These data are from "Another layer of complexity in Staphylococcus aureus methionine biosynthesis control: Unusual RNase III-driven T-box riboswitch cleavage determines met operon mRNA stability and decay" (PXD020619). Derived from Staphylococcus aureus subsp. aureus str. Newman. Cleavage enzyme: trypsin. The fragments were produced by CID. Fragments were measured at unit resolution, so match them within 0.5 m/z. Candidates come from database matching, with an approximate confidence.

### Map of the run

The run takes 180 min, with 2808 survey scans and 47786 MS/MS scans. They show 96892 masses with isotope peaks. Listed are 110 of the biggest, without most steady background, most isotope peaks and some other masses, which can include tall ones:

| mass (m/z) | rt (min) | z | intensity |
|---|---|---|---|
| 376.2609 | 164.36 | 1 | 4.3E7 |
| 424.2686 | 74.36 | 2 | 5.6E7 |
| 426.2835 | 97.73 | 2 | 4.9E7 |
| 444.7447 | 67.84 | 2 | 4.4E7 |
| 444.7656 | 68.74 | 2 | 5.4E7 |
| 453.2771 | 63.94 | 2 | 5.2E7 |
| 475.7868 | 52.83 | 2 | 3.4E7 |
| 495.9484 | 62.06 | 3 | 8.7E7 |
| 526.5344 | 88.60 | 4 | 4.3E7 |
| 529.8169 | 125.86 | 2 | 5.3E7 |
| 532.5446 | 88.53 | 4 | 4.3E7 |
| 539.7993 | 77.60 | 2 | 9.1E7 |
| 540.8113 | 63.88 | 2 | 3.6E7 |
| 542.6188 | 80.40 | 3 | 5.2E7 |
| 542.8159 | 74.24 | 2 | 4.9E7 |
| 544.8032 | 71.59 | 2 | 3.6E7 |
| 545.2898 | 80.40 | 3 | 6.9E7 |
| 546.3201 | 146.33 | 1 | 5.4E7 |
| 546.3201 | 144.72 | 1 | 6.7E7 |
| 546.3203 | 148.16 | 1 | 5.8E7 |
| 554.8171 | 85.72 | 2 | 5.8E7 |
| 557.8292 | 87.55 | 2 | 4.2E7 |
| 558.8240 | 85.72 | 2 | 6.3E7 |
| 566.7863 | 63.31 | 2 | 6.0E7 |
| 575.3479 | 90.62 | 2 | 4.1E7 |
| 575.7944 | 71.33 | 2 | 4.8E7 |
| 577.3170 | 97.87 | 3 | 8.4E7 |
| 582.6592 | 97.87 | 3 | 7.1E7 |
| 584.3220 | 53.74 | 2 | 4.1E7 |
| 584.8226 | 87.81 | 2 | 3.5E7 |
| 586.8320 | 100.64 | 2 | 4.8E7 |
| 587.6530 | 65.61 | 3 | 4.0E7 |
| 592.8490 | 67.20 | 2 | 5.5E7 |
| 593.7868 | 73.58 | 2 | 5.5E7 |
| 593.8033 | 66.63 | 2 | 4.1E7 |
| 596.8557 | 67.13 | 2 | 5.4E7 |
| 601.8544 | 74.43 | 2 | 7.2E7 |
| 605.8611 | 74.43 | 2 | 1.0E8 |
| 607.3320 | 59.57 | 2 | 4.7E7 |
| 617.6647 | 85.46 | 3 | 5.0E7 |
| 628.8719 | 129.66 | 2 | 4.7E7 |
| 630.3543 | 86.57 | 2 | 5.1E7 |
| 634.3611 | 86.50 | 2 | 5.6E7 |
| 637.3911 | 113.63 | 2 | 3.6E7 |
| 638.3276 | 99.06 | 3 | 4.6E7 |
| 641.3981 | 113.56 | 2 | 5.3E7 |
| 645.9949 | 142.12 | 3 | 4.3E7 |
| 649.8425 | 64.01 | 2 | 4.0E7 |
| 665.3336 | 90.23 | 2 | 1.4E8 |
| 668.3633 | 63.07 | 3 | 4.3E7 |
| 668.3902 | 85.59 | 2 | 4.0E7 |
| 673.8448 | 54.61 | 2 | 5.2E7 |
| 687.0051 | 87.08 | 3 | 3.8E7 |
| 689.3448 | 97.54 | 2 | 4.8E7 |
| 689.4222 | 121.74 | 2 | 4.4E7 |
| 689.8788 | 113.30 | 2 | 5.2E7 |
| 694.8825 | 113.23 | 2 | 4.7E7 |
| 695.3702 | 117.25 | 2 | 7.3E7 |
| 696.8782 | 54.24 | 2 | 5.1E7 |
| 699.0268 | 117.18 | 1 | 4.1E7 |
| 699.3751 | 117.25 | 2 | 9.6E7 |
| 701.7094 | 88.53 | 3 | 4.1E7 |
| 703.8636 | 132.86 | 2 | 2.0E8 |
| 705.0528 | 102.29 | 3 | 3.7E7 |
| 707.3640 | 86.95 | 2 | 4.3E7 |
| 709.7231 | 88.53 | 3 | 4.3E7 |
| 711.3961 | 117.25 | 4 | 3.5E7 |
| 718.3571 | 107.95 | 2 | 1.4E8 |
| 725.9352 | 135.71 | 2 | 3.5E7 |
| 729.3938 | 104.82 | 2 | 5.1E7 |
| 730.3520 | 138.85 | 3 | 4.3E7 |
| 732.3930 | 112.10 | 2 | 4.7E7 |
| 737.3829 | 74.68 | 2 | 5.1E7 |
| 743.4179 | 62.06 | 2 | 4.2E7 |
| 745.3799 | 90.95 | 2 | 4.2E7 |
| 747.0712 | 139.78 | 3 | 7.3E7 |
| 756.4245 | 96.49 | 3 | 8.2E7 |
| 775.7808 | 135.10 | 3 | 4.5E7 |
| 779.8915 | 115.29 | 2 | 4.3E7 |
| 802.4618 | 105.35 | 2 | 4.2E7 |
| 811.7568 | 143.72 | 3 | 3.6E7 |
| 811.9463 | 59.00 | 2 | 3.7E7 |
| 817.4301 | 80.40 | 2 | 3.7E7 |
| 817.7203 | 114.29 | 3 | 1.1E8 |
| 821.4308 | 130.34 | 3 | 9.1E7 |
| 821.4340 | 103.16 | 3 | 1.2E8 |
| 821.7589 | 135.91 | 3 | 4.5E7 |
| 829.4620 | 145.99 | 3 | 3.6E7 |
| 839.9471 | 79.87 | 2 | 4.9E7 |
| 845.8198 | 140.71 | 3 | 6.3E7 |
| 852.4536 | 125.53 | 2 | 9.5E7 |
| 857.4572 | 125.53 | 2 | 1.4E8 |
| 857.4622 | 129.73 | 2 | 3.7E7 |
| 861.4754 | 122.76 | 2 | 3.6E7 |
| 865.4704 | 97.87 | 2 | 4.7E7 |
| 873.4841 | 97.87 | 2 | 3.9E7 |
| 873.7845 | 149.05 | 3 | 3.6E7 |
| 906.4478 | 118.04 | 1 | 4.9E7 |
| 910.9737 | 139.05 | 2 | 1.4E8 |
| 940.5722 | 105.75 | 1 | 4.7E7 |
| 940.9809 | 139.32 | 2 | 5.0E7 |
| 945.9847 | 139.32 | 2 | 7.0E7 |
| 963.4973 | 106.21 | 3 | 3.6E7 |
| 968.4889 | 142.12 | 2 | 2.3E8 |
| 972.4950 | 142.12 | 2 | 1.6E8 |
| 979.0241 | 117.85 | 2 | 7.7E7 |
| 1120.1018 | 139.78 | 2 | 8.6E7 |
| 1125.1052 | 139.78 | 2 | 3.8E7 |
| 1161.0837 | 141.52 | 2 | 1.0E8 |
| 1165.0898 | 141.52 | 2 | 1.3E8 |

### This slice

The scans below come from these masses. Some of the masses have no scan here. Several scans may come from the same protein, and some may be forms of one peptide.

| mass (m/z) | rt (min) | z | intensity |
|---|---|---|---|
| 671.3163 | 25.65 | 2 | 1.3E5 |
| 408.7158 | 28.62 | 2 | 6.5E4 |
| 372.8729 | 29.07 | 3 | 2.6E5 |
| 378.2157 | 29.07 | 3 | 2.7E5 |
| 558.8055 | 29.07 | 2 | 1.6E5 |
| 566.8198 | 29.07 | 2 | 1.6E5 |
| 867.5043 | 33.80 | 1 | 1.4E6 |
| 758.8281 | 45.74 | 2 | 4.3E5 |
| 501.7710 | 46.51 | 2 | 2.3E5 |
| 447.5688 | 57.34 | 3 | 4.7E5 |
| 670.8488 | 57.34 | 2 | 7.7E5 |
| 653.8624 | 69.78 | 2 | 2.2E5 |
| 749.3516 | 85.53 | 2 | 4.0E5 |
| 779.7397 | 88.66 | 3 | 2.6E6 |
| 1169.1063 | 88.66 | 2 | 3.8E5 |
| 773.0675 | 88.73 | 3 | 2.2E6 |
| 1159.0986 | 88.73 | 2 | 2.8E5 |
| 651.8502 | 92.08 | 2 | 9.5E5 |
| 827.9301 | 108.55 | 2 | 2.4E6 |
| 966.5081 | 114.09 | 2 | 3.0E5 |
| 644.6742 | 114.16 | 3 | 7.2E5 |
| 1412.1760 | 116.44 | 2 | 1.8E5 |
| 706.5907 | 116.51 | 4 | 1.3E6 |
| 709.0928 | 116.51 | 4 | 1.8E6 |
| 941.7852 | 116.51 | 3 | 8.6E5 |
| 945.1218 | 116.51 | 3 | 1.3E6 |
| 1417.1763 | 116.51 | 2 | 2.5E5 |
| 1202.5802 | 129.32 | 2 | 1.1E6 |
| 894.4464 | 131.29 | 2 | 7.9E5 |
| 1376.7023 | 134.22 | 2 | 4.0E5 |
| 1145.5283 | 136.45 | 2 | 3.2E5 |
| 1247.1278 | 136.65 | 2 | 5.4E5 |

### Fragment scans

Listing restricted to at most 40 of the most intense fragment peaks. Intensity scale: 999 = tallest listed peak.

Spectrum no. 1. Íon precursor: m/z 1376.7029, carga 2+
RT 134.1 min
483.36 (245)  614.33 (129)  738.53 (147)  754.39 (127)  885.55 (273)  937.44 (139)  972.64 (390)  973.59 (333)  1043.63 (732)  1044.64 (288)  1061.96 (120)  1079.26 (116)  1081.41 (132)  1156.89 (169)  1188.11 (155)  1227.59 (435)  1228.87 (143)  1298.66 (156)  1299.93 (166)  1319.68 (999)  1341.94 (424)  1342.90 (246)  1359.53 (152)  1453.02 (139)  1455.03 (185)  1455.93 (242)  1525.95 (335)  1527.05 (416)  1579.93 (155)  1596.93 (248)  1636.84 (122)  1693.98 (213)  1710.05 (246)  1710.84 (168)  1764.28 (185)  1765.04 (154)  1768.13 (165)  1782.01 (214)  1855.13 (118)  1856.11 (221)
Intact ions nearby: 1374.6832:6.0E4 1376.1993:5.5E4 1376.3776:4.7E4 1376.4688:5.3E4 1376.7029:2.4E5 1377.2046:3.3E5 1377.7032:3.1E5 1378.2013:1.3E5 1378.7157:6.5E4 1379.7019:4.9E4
Best hit: DK[Label:13C(6)15N(2)]ATSNIC[Carbamidomethyl]SNQALNALASSIAMSALGK[Label:13C(6)15N(2)]
Estimated confidence: very high, 99%
Also possible: none in contention
Protein: Probable glycine dehydrogenase (decarboxylating) subunit 1 (gcvPA, P64217)
Peak annotations: {"483.36": "y5", "614.33": "y6 +M", "885.55": "y9 +SIA", "972.64": "y10 +S", "1043.63": "y11 +A", "1156.89": "y12 +L", "1341.94": "y14 +NA", "1455.03": "y15 +L", "1525.95": "y16 +A", "1768.13": "y18 +NQ", "1855.13": "y19 +S", "1319.68": "y26++", "738.53": "b7", "1298.66": "b12", "1596.93": "b15 +LNA", "1710.05": "b16 +L", "1299.93": "b26++", "1636.84": "y17-NH3", "1081.41": "b10-H2O", "1579.93": "b15-NH3", "1227.59": "b11 or y13", "1044.64": "y11 iso1", "1342.90": "y14 iso1"}

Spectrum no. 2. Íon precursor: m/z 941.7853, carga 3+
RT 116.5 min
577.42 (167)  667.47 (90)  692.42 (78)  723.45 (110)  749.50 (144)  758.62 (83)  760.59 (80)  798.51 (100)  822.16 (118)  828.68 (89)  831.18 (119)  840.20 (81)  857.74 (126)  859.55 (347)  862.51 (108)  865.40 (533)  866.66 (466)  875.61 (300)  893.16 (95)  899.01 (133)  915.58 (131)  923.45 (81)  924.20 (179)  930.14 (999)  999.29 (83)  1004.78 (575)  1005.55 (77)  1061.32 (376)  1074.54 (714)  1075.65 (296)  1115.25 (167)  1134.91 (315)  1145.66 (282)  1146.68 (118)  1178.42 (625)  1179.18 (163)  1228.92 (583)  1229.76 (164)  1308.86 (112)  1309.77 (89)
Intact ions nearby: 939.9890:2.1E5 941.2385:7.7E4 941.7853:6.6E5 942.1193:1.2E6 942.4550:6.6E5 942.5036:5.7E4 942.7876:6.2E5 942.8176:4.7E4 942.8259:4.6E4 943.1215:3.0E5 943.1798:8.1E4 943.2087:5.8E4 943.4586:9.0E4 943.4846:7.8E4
Best hit: ETHTSFLGAGVYDHYAPSVVDAMISR
Estimated confidence: very high, 99%
Also possible: none in contention
Protein: Probable glycine dehydrogenase (decarboxylating) subunit 1 (gcvPA, P64217)
Peak annotations: {"577.42": "y5", "692.42": "y6 +D", "1074.54": "y10", "1145.66": "y11 +A", "1308.86": "y12 +Y", "723.45": "y13++ +H", "862.51": "y15++ +YD", "1004.78": "y19++", "1061.32": "y20++ +L", "1134.91": "y21++ +F", "1178.42": "y22++ +S", "1228.92": "y23++ +T", "865.40": "y24+++ +H", "899.01": "y25+++ +T", "758.62": "b14++", "840.20": "b15++ +Y", "875.61": "b16++ +A", "924.20": "b17++ +P", "798.51": "b7-H2O", "749.50": "b14-H2O++", "831.18": "b15-H2O++", "866.66": "b16-H2O++", "1115.25": "b21-H2O++", "1075.65": "y10 iso1", "1146.68": "y11 iso1", "1309.77": "y12 iso1"}

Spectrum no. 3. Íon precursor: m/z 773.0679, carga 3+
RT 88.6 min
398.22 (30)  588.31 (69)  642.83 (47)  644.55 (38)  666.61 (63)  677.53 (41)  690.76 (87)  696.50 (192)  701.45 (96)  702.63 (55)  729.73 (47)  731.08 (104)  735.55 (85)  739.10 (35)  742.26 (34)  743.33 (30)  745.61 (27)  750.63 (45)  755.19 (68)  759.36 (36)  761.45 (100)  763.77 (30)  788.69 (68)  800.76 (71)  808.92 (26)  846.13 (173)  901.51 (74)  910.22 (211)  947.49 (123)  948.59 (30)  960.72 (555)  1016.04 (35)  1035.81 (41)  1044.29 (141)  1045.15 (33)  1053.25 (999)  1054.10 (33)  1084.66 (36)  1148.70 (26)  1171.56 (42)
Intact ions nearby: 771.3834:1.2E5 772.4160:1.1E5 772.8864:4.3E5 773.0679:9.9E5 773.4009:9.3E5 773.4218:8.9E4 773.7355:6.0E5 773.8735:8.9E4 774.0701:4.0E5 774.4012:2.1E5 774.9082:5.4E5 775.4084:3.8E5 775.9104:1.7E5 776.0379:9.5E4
Best hit: LVGQTQDDEGNRGFVLTLQAR
Estimated confidence: very high, 99%
Also possible: none in contention
Protein: Probable glycine dehydrogenase (decarboxylating) subunit 1 (gcvPA, P64217)
Peak annotations: {"588.31": "y5", "701.45": "y6 +L", "947.49": "y8 +FV", "666.61": "y12++", "731.08": "y13++ +E", "788.69": "y14++ +D", "846.13": "y15++ +D", "910.22": "y16++ +Q", "960.72": "y17++ +T", "1053.25": "y19++ +GQ", "735.55": "y20+++ +V", "398.22": "b4", "742.26": "b7 +TQD", "759.36": "b14++", "808.92": "b15++ +V", "1044.29": "y19-H2O++", "696.50": "y19-H2O+++", "702.63": "y6 iso1", "948.59": "y8 iso1"}

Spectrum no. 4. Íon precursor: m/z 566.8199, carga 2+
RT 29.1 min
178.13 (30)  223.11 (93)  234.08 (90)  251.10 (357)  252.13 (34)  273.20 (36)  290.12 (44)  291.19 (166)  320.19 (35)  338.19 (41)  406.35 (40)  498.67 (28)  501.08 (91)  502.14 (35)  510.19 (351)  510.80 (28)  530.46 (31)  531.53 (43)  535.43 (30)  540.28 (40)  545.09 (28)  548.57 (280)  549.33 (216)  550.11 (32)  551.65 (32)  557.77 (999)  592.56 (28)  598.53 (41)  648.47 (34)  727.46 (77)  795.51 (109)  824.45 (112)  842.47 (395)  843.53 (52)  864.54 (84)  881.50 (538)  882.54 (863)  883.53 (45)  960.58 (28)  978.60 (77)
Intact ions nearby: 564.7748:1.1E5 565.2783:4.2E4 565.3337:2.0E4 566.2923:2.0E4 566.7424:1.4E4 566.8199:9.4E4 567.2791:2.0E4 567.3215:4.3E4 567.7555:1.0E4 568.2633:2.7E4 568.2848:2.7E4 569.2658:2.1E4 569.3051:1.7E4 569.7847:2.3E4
Best hit: IHSFIEDK[Label:13C(6)15N(2)]K[Label:13C(6)15N(2)]
Estimated confidence: very high, 99%
Also possible: none in contention
Protein: a variant or close relative of Probable glycine dehydrogenase (decarboxylating) subunit 1 (gcvPA, P64217)
Peak annotations: {"291.19": "y2 +K[Label:13C(6)15N(2)]K[Label:13C(6)15N(2)]", "406.35": "y3 +D", "535.43": "y4 +E", "648.47": "y5 +I", "795.51": "y6 +F", "882.54": "y7 +S", "510.19": "y8++ +H", "251.10": "b2 +IH", "338.19": "b3 +S", "598.53": "b5 +FI", "727.46": "b6 +E", "842.47": "b7 +D", "978.60": "b8 +K[Label:13C(6)15N(2)]", "273.20": "y2-H2O", "864.54": "y7-H2O", "320.19": "b3-H2O", "824.45": "b7-H2O", "960.58": "b8-H2O", "223.11": "a2", "234.08": "b2-NH3 or b4-H2O++", "557.77": "p-H2O++", "843.53": "b7 iso1", "883.53": "y7 iso1"}

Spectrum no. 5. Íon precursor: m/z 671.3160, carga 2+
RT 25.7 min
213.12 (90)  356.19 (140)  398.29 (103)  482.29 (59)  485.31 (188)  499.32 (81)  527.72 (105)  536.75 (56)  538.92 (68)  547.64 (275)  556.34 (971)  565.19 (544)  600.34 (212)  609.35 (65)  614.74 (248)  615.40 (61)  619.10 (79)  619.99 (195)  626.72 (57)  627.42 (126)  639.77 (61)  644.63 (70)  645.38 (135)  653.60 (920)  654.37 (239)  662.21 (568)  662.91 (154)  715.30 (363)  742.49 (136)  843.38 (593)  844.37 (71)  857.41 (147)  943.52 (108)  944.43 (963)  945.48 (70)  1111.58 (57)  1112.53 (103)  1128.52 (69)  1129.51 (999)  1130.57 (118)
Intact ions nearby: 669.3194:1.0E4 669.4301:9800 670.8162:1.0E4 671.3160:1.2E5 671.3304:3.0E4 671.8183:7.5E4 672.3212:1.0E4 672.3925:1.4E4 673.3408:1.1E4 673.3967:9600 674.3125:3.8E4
Relative to scan 3, the neutral mass is about 975.56 Da lighter. Recurring here: that scan's b4 and b7. Shifted by that mass, divided by the ion's charge: scan 3's y19++ to 565.19 (y10++ here).
Best hit: LVGQTQDDEGNR[Label:13C(6)15N(4)]
Estimated confidence: very high, 99%
Also possible: none in contention
Protein: Probable glycine dehydrogenase (decarboxylating) subunit 1 (gcvPA, P64217)
Peak annotations: {"356.19": "y3 +GNR[Label:13C(6)15N(4)]", "485.31": "y4 +E", "600.34": "y5 +D", "715.30": "y6 +D", "843.38": "y7 +Q", "944.43": "y8 +T", "536.75": "y9++ +Q", "1129.51": "y10 +G", "565.19": "y10++", "614.74": "y11++ +V", "213.12": "b2 +LV", "398.29": "b4 +GQ", "499.32": "b5 +T", "627.42": "b6 +Q", "742.49": "b7 +D", "857.41": "b8 +D", "527.72": "y9-H2O++", "1111.58": "y10-H2O", "1112.53": "y10-NH3", "556.34": "y10-H2O++", "482.29": "b5-NH3", "609.35": "b6-H2O", "662.21": "p-H2O++", "844.37": "y7 iso1", "945.48": "y8 iso1", "1130.57": "y10 iso1"}

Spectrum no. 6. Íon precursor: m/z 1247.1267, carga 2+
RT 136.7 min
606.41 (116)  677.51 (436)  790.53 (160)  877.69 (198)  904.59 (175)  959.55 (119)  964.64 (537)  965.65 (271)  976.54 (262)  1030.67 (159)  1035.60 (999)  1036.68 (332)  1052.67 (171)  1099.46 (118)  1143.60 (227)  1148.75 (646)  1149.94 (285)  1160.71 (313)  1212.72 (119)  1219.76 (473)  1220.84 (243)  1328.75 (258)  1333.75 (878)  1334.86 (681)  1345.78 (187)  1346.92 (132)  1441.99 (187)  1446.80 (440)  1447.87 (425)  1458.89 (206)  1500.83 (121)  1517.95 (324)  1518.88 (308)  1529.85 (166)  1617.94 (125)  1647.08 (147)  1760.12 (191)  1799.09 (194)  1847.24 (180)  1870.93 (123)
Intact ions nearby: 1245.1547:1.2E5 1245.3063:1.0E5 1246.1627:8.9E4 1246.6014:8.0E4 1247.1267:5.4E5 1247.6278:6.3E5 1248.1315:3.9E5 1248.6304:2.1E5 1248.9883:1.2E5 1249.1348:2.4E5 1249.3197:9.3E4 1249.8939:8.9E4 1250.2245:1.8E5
Best hit: ATSNIC[Carbamidomethyl]SNQALNALASSIAMSALGK
Estimated confidence: very high, 99%
Also possible: none in contention
Protein: Probable glycine dehydrogenase (decarboxylating) subunit 1 (gcvPA, P64217)
Peak annotations: {"606.41": "y6", "677.51": "y7 +A", "790.53": "y8 +I", "877.69": "y9 +S", "964.64": "y10 +S", "1035.60": "y11 +A", "1148.75": "y12 +L", "1219.76": "y13 +A", "1333.75": "y14 +N", "1446.80": "y15 +L", "1517.95": "y16 +A", "1760.12": "y18 +NQ", "1847.24": "y19 +S", "976.54": "b9", "1160.71": "b11 +AL", "1345.78": "b13 +NA", "1458.89": "b14 +L", "1529.85": "b15 +A", "1500.83": "y16-NH3", "959.55": "b9-NH3", "1030.67": "b10-NH3", "1143.60": "b11-NH3", "1328.75": "b13-NH3", "1799.09": "b18-H2O", "1870.93": "b19-NH3", "965.65": "y10 iso1", "1036.68": "y11 iso1", "1149.94": "y12 iso1", "1220.84": "y13 iso1", "1334.86": "y14 iso1", "1346.92": "b13 iso1", "1447.87": "y15 iso1", "1518.88": "y16 iso1"}

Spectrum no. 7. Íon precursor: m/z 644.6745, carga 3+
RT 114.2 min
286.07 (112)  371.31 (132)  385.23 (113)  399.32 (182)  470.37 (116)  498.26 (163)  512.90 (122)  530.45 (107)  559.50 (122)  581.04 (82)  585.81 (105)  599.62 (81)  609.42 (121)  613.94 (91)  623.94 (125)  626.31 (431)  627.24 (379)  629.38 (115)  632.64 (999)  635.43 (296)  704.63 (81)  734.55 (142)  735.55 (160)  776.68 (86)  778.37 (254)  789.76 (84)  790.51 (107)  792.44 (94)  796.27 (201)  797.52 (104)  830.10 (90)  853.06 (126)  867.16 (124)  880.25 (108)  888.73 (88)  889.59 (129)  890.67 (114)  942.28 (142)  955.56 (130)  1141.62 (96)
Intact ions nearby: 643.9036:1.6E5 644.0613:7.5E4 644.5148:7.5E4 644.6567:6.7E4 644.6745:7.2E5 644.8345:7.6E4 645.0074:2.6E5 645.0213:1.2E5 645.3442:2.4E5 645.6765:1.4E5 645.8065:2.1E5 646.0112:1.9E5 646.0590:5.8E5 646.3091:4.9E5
Best hit: K[Label:13C(6)15N(2)]GFEVLDGTSFNEFVVK[Label:13C(6)15N(2)]
Estimated confidence: very high, 99%
Also possible: none in contention
Protein: Probable glycine dehydrogenase (decarboxylating) subunit 1 (gcvPA, P64217)
Peak annotations: {"629.38": "y5", "470.37": "b4", "797.52": "b7 +VLD", "399.32": "b7++", "955.56": "b9 +GT", "790.51": "b14++", "559.50": "y10-H2O++", "512.90": "b10-H2O++", "889.59": "b16++ or y16-H2O++"}

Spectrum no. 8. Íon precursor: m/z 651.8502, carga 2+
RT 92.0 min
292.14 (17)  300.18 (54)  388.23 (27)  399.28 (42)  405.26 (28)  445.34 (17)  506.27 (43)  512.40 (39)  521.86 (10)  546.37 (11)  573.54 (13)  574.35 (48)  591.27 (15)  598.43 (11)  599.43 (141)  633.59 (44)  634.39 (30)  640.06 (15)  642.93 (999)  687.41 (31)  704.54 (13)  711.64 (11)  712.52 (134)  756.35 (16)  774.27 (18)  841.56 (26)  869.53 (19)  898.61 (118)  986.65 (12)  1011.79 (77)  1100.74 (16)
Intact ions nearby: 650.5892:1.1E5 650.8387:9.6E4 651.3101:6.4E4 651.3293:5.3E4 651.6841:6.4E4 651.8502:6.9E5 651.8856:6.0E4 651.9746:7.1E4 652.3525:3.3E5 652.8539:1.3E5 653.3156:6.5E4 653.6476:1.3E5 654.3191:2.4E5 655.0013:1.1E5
Best hit: QYLGELSLVDR[Label:13C(6)15N(4)]
Estimated confidence: very high, 99%
Also possible: none in contention
Protein: Glutamate synthase, small subunit (gltD, A0A0H3K6D0)
Peak annotations: {"300.18": "y2 +DR[Label:13C(6)15N(4)]", "399.28": "y3 +V", "512.40": "y4 +L", "599.43": "y5 +S", "712.52": "y6 +L", "841.56": "y7 +E", "898.61": "y8 +G", "1011.79": "y9 +L", "506.27": "y9++", "405.26": "b3 +QYL", "388.23": "b3-NH3", "445.34": "b4-NH3", "574.35": "b5-NH3", "687.41": "b6-NH3", "986.65": "b9-NH3", "642.93": "p-H2O++"}

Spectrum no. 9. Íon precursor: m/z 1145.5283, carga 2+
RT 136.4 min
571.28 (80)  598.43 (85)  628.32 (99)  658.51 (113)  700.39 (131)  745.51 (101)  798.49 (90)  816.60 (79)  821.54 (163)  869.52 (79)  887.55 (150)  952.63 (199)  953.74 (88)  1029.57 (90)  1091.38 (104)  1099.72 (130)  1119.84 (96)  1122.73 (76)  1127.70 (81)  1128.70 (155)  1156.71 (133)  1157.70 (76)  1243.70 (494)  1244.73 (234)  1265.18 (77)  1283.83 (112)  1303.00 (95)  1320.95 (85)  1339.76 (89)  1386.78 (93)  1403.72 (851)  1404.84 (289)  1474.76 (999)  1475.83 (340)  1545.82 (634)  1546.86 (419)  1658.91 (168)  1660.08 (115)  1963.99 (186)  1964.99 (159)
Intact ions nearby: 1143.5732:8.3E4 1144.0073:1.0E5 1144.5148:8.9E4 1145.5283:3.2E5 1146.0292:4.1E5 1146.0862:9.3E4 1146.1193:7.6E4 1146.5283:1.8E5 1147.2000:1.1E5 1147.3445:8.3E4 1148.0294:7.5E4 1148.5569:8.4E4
Best hit: VASMDQLAAC[Carbamidomethyl]SGFMYSMITAK[Label:13C(6)15N(2)]
Estimated confidence: very high, 99%
Also possible: none in contention
Protein: Beta-ketoacyl-[acyl-carrier-protein] synthase III (fabH, A6QFJ3)
Peak annotations: {"571.28": "y5", "658.51": "y6 +S", "821.54": "y7 +Y", "952.63": "y8 +M", "1099.72": "y9 +F", "1156.71": "y10 +G", "1243.70": "y11 +S", "1403.72": "y12 +C[Carbamidomethyl]", "1474.76": "y13 +A", "1545.82": "y14 +A", "1658.91": "y15 +L", "745.51": "b7", "816.60": "b8 +A", "887.55": "b9 +A", "1963.99": "b18", "1386.78": "y12-NH3", "798.49": "b8-H2O", "869.52": "b9-H2O", "1029.57": "b10-H2O", "953.74": "y8 iso1", "1157.70": "y10 iso1", "1244.73": "y11 iso1", "1404.84": "y12 iso1", "1475.83": "y13 iso1", "1546.86": "y14 iso1", "1660.08": "y15 iso1", "1964.99": "b18 iso1"}

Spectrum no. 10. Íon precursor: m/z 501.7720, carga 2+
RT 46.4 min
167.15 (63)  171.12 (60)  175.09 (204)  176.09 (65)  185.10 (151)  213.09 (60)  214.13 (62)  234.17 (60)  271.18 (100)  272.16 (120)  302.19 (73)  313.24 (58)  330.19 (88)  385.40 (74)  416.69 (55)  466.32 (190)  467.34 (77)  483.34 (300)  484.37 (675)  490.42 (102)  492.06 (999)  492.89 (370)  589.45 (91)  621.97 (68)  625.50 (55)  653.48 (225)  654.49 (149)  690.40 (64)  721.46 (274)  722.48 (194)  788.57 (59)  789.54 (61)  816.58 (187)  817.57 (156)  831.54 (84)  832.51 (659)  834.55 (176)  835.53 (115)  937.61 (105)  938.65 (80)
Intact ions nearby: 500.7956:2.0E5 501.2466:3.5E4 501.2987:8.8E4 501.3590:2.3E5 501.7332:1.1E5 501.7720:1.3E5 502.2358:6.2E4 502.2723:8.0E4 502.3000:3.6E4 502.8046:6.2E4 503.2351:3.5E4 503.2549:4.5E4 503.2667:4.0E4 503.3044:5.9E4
Best hit: AVDQYLASK[Label:13C(6)15N(2)]
Estimated confidence: very high, 98%
Also possible: none in contention
Protein: Glutamate synthase, small subunit (gltD, A0A0H3K6D0)
Peak annotations: {"313.24": "y3 +ASK[Label:13C(6)15N(2)]", "589.45": "y5 +YL", "832.51": "y7 +DQ", "416.69": "y7++", "466.32": "y8++ +V", "171.12": "b2 +AV", "690.40": "b6", "831.54": "b8-NH3"}

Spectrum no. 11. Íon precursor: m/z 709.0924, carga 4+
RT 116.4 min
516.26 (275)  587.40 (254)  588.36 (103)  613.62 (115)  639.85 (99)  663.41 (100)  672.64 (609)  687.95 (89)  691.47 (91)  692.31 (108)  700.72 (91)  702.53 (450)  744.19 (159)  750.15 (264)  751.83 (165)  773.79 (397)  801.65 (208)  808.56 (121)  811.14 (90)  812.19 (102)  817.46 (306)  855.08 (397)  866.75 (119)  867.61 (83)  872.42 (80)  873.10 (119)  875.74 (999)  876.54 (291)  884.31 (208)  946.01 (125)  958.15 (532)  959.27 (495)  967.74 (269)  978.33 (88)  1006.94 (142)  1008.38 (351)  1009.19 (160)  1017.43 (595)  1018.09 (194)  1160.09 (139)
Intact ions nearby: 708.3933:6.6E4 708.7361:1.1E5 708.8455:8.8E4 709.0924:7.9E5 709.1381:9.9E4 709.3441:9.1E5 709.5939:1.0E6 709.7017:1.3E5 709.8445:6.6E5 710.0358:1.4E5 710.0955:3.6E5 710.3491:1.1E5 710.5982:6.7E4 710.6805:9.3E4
Compared with scan 2, the neutral mass is about 10.01 Da heavier. Recurring here: scan 2's b16++. Shifted by that mass: scan 2's y5 to 587.40, y6 to 702.53.
Best hit: ETHTSFLGAGVYDHYAPSVVDAMISR[Label:13C(6)15N(4)]
Estimated confidence: high, 90%
Also possible: none in contention
Protein: Probable glycine dehydrogenase (decarboxylating) subunit 1 (gcvPA, P64217)
Peak annotations: {"516.26": "y4", "587.40": "y5 +A", "702.53": "y6 +D", "801.65": "y7 +V", "875.74": "b16++", "967.74": "b18++ +PS", "1017.43": "b19++ +V", "773.79": "b22+++ +VDA", "817.46": "b23+++ +M", "855.08": "b24+++ +I", "588.36": "y5 iso1"}

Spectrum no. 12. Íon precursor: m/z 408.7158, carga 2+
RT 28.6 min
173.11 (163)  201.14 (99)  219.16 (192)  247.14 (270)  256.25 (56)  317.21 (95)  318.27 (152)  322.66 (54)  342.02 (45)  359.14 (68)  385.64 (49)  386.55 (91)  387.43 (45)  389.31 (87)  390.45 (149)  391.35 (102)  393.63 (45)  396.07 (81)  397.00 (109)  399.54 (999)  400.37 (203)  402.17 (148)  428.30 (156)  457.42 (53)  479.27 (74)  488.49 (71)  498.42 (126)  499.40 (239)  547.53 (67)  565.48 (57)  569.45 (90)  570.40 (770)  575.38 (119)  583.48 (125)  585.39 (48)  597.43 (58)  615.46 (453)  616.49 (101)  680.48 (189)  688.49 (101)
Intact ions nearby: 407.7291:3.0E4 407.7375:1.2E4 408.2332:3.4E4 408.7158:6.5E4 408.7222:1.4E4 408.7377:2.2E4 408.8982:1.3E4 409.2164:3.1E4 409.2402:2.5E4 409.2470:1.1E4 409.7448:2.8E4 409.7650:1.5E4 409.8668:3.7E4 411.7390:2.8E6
Best hit: VFAAGDAR[Label:13C(6)15N(4)]
Estimated confidence: very high, 99%
Also possible: none in contention
Protein: Glutamate synthase, small subunit (gltD, A0A0H3K6D0)
Peak annotations: {"256.25": "y2 +AR[Label:13C(6)15N(4)]", "428.30": "y4 +GD", "499.40": "y5 +A", "570.40": "y6 +A", "247.14": "b2 +VF", "318.27": "b3 +A", "389.31": "b4 +A", "219.16": "a2", "399.54": "p-H2O++"}

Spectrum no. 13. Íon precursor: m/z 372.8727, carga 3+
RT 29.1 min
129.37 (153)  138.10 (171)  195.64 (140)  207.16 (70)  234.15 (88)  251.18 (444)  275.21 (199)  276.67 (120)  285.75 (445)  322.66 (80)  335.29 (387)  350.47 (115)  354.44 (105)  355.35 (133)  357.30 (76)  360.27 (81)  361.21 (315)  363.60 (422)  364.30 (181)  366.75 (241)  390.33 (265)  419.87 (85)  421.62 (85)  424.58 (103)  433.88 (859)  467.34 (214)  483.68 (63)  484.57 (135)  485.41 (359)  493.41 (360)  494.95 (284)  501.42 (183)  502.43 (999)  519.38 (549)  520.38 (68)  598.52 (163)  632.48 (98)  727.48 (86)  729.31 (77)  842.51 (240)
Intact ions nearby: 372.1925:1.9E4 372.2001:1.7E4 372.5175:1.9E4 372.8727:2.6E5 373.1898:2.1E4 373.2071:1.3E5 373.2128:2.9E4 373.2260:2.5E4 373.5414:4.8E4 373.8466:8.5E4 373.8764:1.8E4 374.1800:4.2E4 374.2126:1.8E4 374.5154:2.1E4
Against scan 4, this peptide measures about 16.03 Da lighter. Recurring here: scan 4's b2, b5, b6 and b7. Moved by the same mass, divided by the ion's charge: that scan's y2 to 275.21, y4 to 519.38, y5 to 632.48, y8++ to 502.43.
Best hit: IHSFIEDKK
Estimated confidence: very high, 99%
Also possible: none in contention
Protein: a variant or close relative of Probable glycine dehydrogenase (decarboxylating) subunit 1 (gcvPA, P64217)
Peak annotations: {"275.21": "y2 +KK", "138.10": "y2++", "195.64": "y3++ +D", "519.38": "y4 +E", "632.48": "y5 +I", "433.88": "y7++ +SF", "502.43": "y8++ +H", "335.29": "y8+++", "251.18": "b2 +IH", "485.41": "b4 +SF", "598.52": "b5 +I", "727.48": "b6 +E", "364.30": "b6++", "842.51": "b7 +D", "421.62": "b7++", "467.34": "b4-H2O", "355.35": "b6-H2O++", "390.33": "y3 or y6++", "520.38": "y4 iso1"}

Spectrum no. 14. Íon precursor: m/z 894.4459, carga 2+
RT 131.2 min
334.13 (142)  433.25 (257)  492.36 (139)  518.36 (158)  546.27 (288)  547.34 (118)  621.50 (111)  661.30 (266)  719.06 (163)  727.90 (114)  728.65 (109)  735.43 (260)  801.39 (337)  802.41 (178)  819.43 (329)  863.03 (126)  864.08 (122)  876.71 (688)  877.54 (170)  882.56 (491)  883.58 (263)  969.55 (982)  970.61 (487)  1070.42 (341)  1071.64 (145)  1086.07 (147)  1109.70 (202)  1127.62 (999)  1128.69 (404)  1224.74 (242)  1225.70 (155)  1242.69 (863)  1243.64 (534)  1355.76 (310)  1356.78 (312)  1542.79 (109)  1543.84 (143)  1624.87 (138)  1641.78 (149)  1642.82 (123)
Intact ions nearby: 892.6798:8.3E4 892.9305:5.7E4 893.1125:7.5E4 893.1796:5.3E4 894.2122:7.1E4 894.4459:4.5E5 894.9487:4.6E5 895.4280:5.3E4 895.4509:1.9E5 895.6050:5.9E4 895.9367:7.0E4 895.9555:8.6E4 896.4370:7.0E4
Best hit: GFEVLDGTSFNEFVVK
Estimated confidence: very high, 99%
Also possible: none in contention
Protein: Probable glycine dehydrogenase (decarboxylating) subunit 1 (gcvPA, P64217)
Peak annotations: {"492.36": "y4", "621.50": "y5 +E", "735.43": "y6 +N", "882.56": "y7 +F", "969.55": "y8 +S", "1070.42": "y9 +T", "1127.62": "y10 +G", "1242.69": "y11 +D", "1355.76": "y12 +L", "727.90": "y13++ +V", "334.13": "b3 +GFE", "433.25": "b4 +V", "546.27": "b5 +L", "661.30": "b6 +D", "819.43": "b8 +GT", "1542.79": "b14", "1641.78": "b15 +V", "719.06": "y13-H2O++", "801.39": "b8-H2O", "1624.87": "b15-NH3", "518.36": "a5", "547.34": "b5 iso1", "802.41": "b8-H2O iso1", "883.58": "y7 iso1", "970.61": "y8 iso1", "1128.69": "y10 iso1", "1243.64": "y11 iso1", "1356.78": "y12 iso1", "1642.82": "b15 iso1"}

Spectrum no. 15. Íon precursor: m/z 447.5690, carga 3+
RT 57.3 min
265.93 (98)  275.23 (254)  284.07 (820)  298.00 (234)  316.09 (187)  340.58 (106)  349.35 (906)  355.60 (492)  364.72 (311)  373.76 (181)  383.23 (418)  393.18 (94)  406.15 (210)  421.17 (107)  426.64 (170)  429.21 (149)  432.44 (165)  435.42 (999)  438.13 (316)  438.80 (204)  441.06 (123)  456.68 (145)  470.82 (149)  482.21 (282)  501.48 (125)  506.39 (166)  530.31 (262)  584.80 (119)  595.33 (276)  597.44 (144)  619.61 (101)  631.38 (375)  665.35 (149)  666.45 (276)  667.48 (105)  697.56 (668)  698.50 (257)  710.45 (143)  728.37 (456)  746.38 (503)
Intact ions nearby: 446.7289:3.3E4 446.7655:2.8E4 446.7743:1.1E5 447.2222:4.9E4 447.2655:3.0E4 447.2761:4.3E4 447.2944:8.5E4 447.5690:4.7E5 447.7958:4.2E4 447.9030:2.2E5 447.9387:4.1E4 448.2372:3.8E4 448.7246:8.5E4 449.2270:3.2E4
Best hit: TK[Label:13C(6)15N(2)]DEIDTFVEK[Label:13C(6)15N(2)]
Estimated confidence: very high, 99%
Also possible: none in contention
Protein: Probable glycine dehydrogenase (decarboxylating) subunit 1 (gcvPA, P64217)
Peak annotations: {"284.07": "y2 +EK[Label:13C(6)15N(2)]", "383.23": "y3 +V", "530.31": "y4 +F", "631.38": "y5 +T", "316.09": "y5++", "746.38": "y6 +D", "373.76": "y6++", "482.21": "b4", "595.33": "b5 +I", "710.45": "b6 +D", "355.60": "b6++", "406.15": "b7++ +T", "470.82": "b8-H2O++", "584.80": "b10-H2O++"}

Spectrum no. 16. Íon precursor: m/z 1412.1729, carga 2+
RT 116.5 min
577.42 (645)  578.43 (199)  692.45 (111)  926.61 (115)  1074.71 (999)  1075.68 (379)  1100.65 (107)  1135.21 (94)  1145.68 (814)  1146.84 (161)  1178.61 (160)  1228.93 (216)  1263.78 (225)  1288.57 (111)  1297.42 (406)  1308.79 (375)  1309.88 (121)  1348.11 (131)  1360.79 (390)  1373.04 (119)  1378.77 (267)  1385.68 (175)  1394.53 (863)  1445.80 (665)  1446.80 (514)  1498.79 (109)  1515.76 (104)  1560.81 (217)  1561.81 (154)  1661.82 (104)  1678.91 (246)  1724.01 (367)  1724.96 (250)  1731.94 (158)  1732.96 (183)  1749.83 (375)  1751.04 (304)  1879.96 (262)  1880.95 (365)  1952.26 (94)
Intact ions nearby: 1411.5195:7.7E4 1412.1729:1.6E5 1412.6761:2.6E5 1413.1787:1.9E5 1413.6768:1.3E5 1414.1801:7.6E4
The same neutral mass as scan 2, at another charge and at about the same time. Recurring here: that scan's y5, y6, y10, y11, y12 and y23++.
Best hit: ETHTSFLGAGVYDHYAPSVVDAMISR
Estimated confidence: high, 90%
Also possible: none in contention
Protein: Probable glycine dehydrogenase (decarboxylating) subunit 1 (gcvPA, P64217)
Peak annotations: {"577.42": "y5", "692.45": "y6 +D", "1074.71": "y10", "1145.68": "y11 +A", "1308.79": "y12 +Y", "1445.80": "y13 +H", "1560.81": "y14 +D", "1724.01": "y15 +Y", "1879.96": "y17 +GV", "1228.93": "y23++", "1297.42": "y24++ +H", "1348.11": "y25++ +T", "1100.65": "b11", "1263.78": "b12 +Y", "1378.77": "b13 +D", "1515.76": "b14 +H", "1678.91": "b15 +Y", "1749.83": "b16 +A", "926.61": "b9-H2O", "1360.79": "b13-H2O", "1498.79": "b14-NH3", "1661.82": "b15-NH3", "1731.94": "b16-H2O", "578.43": "y5 iso1", "1075.68": "y10 iso1", "1146.84": "y11 iso1", "1309.88": "y12 iso1", "1446.80": "y13 iso1", "1561.81": "y14 iso1", "1724.96": "y15 iso1", "1880.95": "y17 iso1"}

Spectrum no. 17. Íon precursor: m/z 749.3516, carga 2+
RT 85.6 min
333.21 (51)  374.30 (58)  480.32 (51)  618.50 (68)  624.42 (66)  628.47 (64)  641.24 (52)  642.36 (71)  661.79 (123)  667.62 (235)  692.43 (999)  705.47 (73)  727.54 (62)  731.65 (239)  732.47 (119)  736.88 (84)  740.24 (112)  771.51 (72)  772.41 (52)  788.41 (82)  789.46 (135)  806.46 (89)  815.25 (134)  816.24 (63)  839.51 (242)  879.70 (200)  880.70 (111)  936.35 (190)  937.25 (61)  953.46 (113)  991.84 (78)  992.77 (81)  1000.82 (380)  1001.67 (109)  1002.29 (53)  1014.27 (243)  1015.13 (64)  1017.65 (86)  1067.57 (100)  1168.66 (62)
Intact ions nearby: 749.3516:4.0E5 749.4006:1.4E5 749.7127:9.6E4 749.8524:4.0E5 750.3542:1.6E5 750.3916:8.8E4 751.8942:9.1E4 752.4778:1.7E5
Best hit: LSETNNFPDFTGR
Estimated confidence: very high, 99%
Also possible: none in contention
Protein: Glutamate synthase, small subunit (gltD, A0A0H3K6D0)
Peak annotations: {"333.21": "y3 +TGR", "480.32": "y4 +F", "692.43": "y6 +PD", "839.51": "y7 +F", "953.46": "y8 +N", "1067.57": "y9 +N", "1168.66": "y10 +T", "806.46": "b7", "642.36": "b6-NH3", "788.41": "b7-H2O", "789.46": "b7-NH3", "740.24": "p-H2O++"}

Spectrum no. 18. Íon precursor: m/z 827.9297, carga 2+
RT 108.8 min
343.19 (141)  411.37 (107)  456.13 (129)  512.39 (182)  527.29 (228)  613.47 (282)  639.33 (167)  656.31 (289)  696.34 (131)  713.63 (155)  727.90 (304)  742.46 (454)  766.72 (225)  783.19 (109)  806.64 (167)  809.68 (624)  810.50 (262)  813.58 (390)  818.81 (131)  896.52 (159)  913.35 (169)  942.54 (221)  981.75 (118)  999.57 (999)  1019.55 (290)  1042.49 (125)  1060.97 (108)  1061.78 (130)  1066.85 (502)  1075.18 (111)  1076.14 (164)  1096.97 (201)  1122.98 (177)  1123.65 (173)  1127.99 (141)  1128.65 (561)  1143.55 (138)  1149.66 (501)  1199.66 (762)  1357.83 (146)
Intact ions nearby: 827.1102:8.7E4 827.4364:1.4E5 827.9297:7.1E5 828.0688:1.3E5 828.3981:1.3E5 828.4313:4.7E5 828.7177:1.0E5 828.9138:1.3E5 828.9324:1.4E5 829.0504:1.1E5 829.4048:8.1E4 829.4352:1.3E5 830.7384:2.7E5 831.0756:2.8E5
Best hit: DLNIAEGEAETTLLR[Label:13C(6)15N(4)]
Estimated confidence: very high, 99%
Also possible: none in contention
Protein: Probable glycine dehydrogenase (decarboxylating) subunit 1 (gcvPA, P64217)
Peak annotations: {"411.37": "y3 +LLR[Label:13C(6)15N(4)]", "512.39": "y4 +T", "613.47": "y5 +T", "742.46": "y6 +E", "813.58": "y7 +A", "942.54": "y8 +E", "999.57": "y9 +G", "1128.65": "y10 +E", "1199.66": "y11 +A", "343.19": "b3 +DLN", "527.29": "b5 +IA", "656.31": "b6 +E", "913.35": "b9 +GEA", "1042.49": "b10 +E", "1143.55": "b11 +T", "1357.83": "b13 +TL", "639.33": "b6-NH3", "696.34": "b7-NH3", "896.52": "b9-NH3", "818.81": "p-H2O++"}

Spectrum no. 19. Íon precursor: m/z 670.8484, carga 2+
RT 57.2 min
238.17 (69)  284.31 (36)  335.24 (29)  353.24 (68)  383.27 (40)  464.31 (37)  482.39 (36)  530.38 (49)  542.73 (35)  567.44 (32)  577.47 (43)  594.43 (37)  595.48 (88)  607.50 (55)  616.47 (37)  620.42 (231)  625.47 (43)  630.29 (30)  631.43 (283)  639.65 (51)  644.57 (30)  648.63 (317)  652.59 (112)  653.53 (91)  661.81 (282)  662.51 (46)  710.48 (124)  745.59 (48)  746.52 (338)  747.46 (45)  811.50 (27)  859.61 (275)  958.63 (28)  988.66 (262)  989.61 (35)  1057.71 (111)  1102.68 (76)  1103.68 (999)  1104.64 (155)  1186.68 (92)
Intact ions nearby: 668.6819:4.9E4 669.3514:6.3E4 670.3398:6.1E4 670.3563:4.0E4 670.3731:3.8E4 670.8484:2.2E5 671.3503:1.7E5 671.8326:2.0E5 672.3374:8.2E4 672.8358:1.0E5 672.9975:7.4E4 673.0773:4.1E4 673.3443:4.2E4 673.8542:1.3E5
The same neutral mass as scan 15, at another charge and at about the same time. Shared peaks include that scan's b4, b5, b6, y2, y3, y4, y5 and y6.
Best hit: TK[Label:13C(6)15N(2)]DEIDTFVEK[Label:13C(6)15N(2)]
Estimated confidence: very high, 99%
Also possible: none in contention
Protein: Probable glycine dehydrogenase (decarboxylating) subunit 1 (gcvPA, P64217)
Peak annotations: {"284.31": "y2 +EK[Label:13C(6)15N(2)]", "383.27": "y3 +V", "530.38": "y4 +F", "631.43": "y5 +T", "746.52": "y6 +D", "859.61": "y7 +I", "988.66": "y8 +E", "1103.68": "y9 +D", "620.42": "y10++ +K[Label:13C(6)15N(2)]", "238.17": "b2 +TK[Label:13C(6)15N(2)]", "353.24": "b3 +D", "482.39": "b4 +E", "595.48": "b5 +I", "710.48": "b6 +D", "811.50": "b7 +T", "958.63": "b8 +F", "1057.71": "b9 +V", "1186.68": "b10 +E", "335.24": "b3-H2O", "464.31": "b4-H2O", "577.47": "b5-H2O", "567.44": "a5", "661.81": "p-H2O++", "747.46": "y6 iso1", "989.61": "y8 iso1", "1104.64": "y9 iso1"}

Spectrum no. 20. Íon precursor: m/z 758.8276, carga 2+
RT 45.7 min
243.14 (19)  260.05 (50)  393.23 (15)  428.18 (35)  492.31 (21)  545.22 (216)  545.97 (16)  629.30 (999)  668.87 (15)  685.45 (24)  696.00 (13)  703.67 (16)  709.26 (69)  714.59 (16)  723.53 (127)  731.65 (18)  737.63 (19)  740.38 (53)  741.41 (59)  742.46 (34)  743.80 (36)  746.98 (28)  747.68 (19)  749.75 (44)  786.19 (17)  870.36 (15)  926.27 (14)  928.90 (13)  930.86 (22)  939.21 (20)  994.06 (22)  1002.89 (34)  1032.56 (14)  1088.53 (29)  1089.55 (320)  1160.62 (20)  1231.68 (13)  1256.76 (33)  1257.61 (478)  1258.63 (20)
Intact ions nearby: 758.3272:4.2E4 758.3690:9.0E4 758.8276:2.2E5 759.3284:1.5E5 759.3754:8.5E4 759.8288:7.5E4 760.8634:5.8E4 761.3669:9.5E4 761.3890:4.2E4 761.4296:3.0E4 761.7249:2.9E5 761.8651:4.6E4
Best hit: VC[Carbamidomethyl]PAPC[Carbamidomethyl]ESAC[Carbamidomethyl]VMK[Label:13C(6)15N(2)]
Estimated confidence: very high, 99%
Also possible: none in contention
Protein: Glutamate synthase, small subunit (gltD, A0A0H3K6D0)
Peak annotations: {"545.22": "y4", "1089.55": "y9", "1257.61": "y11 +PA", "629.30": "y11++", "709.26": "y12++ +C[Carbamidomethyl]", "260.05": "b2 +VC[Carbamidomethyl]", "428.18": "b4 +PA", "749.75": "p-H2O++", "1258.63": "y11 iso1"}

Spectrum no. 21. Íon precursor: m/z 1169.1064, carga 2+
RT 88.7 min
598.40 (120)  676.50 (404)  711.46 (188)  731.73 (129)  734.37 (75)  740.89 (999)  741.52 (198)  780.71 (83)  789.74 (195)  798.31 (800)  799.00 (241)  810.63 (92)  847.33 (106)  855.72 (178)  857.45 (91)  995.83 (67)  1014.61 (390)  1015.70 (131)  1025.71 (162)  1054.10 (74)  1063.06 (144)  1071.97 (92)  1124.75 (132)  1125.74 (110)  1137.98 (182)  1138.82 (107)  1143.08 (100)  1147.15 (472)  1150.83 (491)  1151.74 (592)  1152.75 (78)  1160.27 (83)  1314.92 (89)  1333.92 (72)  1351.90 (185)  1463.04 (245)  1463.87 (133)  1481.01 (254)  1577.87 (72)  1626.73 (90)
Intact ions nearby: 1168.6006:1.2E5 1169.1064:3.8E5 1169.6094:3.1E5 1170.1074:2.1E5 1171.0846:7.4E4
Against scan 3, this peptide measures about 20.02 Da heavier. Shifted by that mass, divided by the ion's charge: that scan's y12++ to 676.50, y13++ to 740.89, y14++ to 798.31, y19++ to 1063.06.
Best hit: LVGQTQDDEGNR[Label:13C(6)15N(4)]GFVLTLQAR[Label:13C(6)15N(4)]
Estimated confidence: high, 90%
Also possible: none in contention
Protein: Probable glycine dehydrogenase (decarboxylating) subunit 1 (gcvPA, P64217)
Peak annotations: {"598.40": "y5", "711.46": "y6 +L", "810.63": "y7 +V", "1014.61": "y9 +GF", "1351.90": "y12 +GNR[Label:13C(6)15N(4)]", "676.50": "y12++", "1481.01": "y13 +E", "740.89": "y13++", "798.31": "y14++ +D", "1063.06": "y19++", "857.45": "b8", "1626.73": "b15", "1333.92": "y12-H2O", "1577.87": "y14-H2O", "1025.71": "y18-H2O++", "1054.10": "y19-H2O++", "1160.27": "p-H2O++", "1015.70": "y9 iso1"}

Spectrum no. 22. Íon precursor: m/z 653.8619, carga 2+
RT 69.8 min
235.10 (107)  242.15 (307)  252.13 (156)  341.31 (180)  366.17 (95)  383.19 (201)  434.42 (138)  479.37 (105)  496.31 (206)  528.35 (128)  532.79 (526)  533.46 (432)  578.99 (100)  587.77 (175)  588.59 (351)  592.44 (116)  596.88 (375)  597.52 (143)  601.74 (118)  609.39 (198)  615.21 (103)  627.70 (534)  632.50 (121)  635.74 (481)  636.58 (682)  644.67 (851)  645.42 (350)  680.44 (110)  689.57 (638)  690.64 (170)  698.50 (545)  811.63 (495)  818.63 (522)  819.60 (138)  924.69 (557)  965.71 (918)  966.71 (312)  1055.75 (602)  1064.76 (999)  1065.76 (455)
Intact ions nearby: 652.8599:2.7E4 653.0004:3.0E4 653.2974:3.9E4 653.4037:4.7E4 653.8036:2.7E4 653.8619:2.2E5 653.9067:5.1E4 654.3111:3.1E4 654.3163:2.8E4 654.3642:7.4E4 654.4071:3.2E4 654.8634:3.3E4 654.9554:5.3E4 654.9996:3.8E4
Best hit: NHMLIAVTELR[Label:13C(6)15N(4)]
Estimated confidence: very high, 99%
Also possible: none in contention
Protein: Probable glycine dehydrogenase (decarboxylating) subunit 1 (gcvPA, P64217)
Peak annotations: {"528.35": "y4", "698.50": "y6 +AV", "811.63": "y7 +I", "924.69": "y8 +L", "1055.75": "y9 +M", "596.88": "y10++ +H", "252.13": "b2 +NH", "383.19": "b3 +M", "496.31": "b4 +L", "609.39": "b5 +I", "680.44": "b6 +A", "235.10": "b2-NH3", "366.17": "b3-NH3", "479.37": "b4-NH3", "592.44": "b5-NH3", "644.67": "p-H2O++"}

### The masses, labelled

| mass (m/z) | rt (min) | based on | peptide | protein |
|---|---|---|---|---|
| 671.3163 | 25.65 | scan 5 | LVGQTQDDEGNR[Label:13C(6)15N(4)] | gcvPA |
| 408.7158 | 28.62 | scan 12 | VFAAGDAR[Label:13C(6)15N(4)] | gltD |
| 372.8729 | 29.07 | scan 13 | IHSFIEDKK | a variant or close relative of gcvPA |
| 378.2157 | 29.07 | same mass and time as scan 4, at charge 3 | IHSFIEDK[Label:13C(6)15N(2)]K[Label:13C(6)15N(2)] | a variant or close relative of gcvPA |
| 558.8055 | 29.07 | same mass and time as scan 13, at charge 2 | IHSFIEDKK | a variant or close relative of gcvPA |
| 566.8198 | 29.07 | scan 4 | IHSFIEDK[Label:13C(6)15N(2)]K[Label:13C(6)15N(2)] | a variant or close relative of gcvPA |
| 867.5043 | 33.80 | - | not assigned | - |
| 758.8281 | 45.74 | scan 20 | VC[Carbamidomethyl]PAPC[Carbamidomethyl]ESAC[Carbamidomethyl]VMK[Label:13C(6)15N(2)] | gltD |
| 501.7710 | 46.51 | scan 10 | AVDQYLASK[Label:13C(6)15N(2)] | gltD |
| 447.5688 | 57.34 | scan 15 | TK[Label:13C(6)15N(2)]DEIDTFVEK[Label:13C(6)15N(2)] | gcvPA |
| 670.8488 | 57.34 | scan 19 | TK[Label:13C(6)15N(2)]DEIDTFVEK[Label:13C(6)15N(2)] | gcvPA |
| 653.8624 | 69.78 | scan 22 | NHMLIAVTELR[Label:13C(6)15N(4)] | gcvPA |
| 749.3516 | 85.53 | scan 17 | LSETNNFPDFTGR | gltD |
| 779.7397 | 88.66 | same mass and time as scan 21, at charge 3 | LVGQTQDDEGNR[Label:13C(6)15N(4)]GFVLTLQAR[Label:13C(6)15N(4)] | gcvPA |
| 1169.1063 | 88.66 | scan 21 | LVGQTQDDEGNR[Label:13C(6)15N(4)]GFVLTLQAR[Label:13C(6)15N(4)] | gcvPA |
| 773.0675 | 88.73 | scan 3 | LVGQTQDDEGNRGFVLTLQAR | gcvPA |
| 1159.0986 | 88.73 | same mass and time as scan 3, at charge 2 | LVGQTQDDEGNRGFVLTLQAR | gcvPA |
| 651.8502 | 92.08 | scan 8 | QYLGELSLVDR[Label:13C(6)15N(4)] | gltD |
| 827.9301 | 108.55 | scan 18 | DLNIAEGEAETTLLR[Label:13C(6)15N(4)] | gcvPA |
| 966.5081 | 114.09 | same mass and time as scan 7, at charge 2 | K[Label:13C(6)15N(2)]GFEVLDGTSFNEFVVK[Label:13C(6)15N(2)] | gcvPA |
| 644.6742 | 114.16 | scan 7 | K[Label:13C(6)15N(2)]GFEVLDGTSFNEFVVK[Label:13C(6)15N(2)] | gcvPA |
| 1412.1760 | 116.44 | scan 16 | ETHTSFLGAGVYDHYAPSVVDAMISR | gcvPA |
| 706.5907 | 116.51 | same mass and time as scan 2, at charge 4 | ETHTSFLGAGVYDHYAPSVVDAMISR | gcvPA |
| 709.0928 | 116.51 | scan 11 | ETHTSFLGAGVYDHYAPSVVDAMISR[Label:13C(6)15N(4)] | gcvPA |
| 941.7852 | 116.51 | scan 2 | ETHTSFLGAGVYDHYAPSVVDAMISR | gcvPA |
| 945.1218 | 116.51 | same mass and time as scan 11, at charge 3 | ETHTSFLGAGVYDHYAPSVVDAMISR[Label:13C(6)15N(4)] | gcvPA |
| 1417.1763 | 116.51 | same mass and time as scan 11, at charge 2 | ETHTSFLGAGVYDHYAPSVVDAMISR[Label:13C(6)15N(4)] | gcvPA |
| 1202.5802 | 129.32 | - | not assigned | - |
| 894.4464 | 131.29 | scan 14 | GFEVLDGTSFNEFVVK | gcvPA |
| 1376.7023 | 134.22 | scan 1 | DK[Label:13C(6)15N(2)]ATSNIC[Carbamidomethyl]SNQALNALASSIAMSALGK[Label:13C(6)15N(2)] | gcvPA |
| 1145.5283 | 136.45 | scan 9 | VASMDQLAAC[Carbamidomethyl]SGFMYSMITAK[Label:13C(6)15N(2)] | fabH |
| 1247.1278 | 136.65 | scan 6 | ATSNIC[Carbamidomethyl]SNQALNALASSIAMSALGK | gcvPA |

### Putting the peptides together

- Scans 1, 2, 3, 4, 5, 6, 7, 11, 13, 14, 15, 16, 18, 19, 21 and 22: 11 peptides of Probable glycine dehydrogenase (decarboxylating) subunit 1 (gcvPA, P64217) or of its close relatives.
- Scans 8, 10, 12, 17 and 20: 5 peptides of Glutamate synthase, small subunit (gltD, A0A0H3K6D0). These scans cover residues 13-23, 92-117, 450-457 and 476-484 of its 487 residues.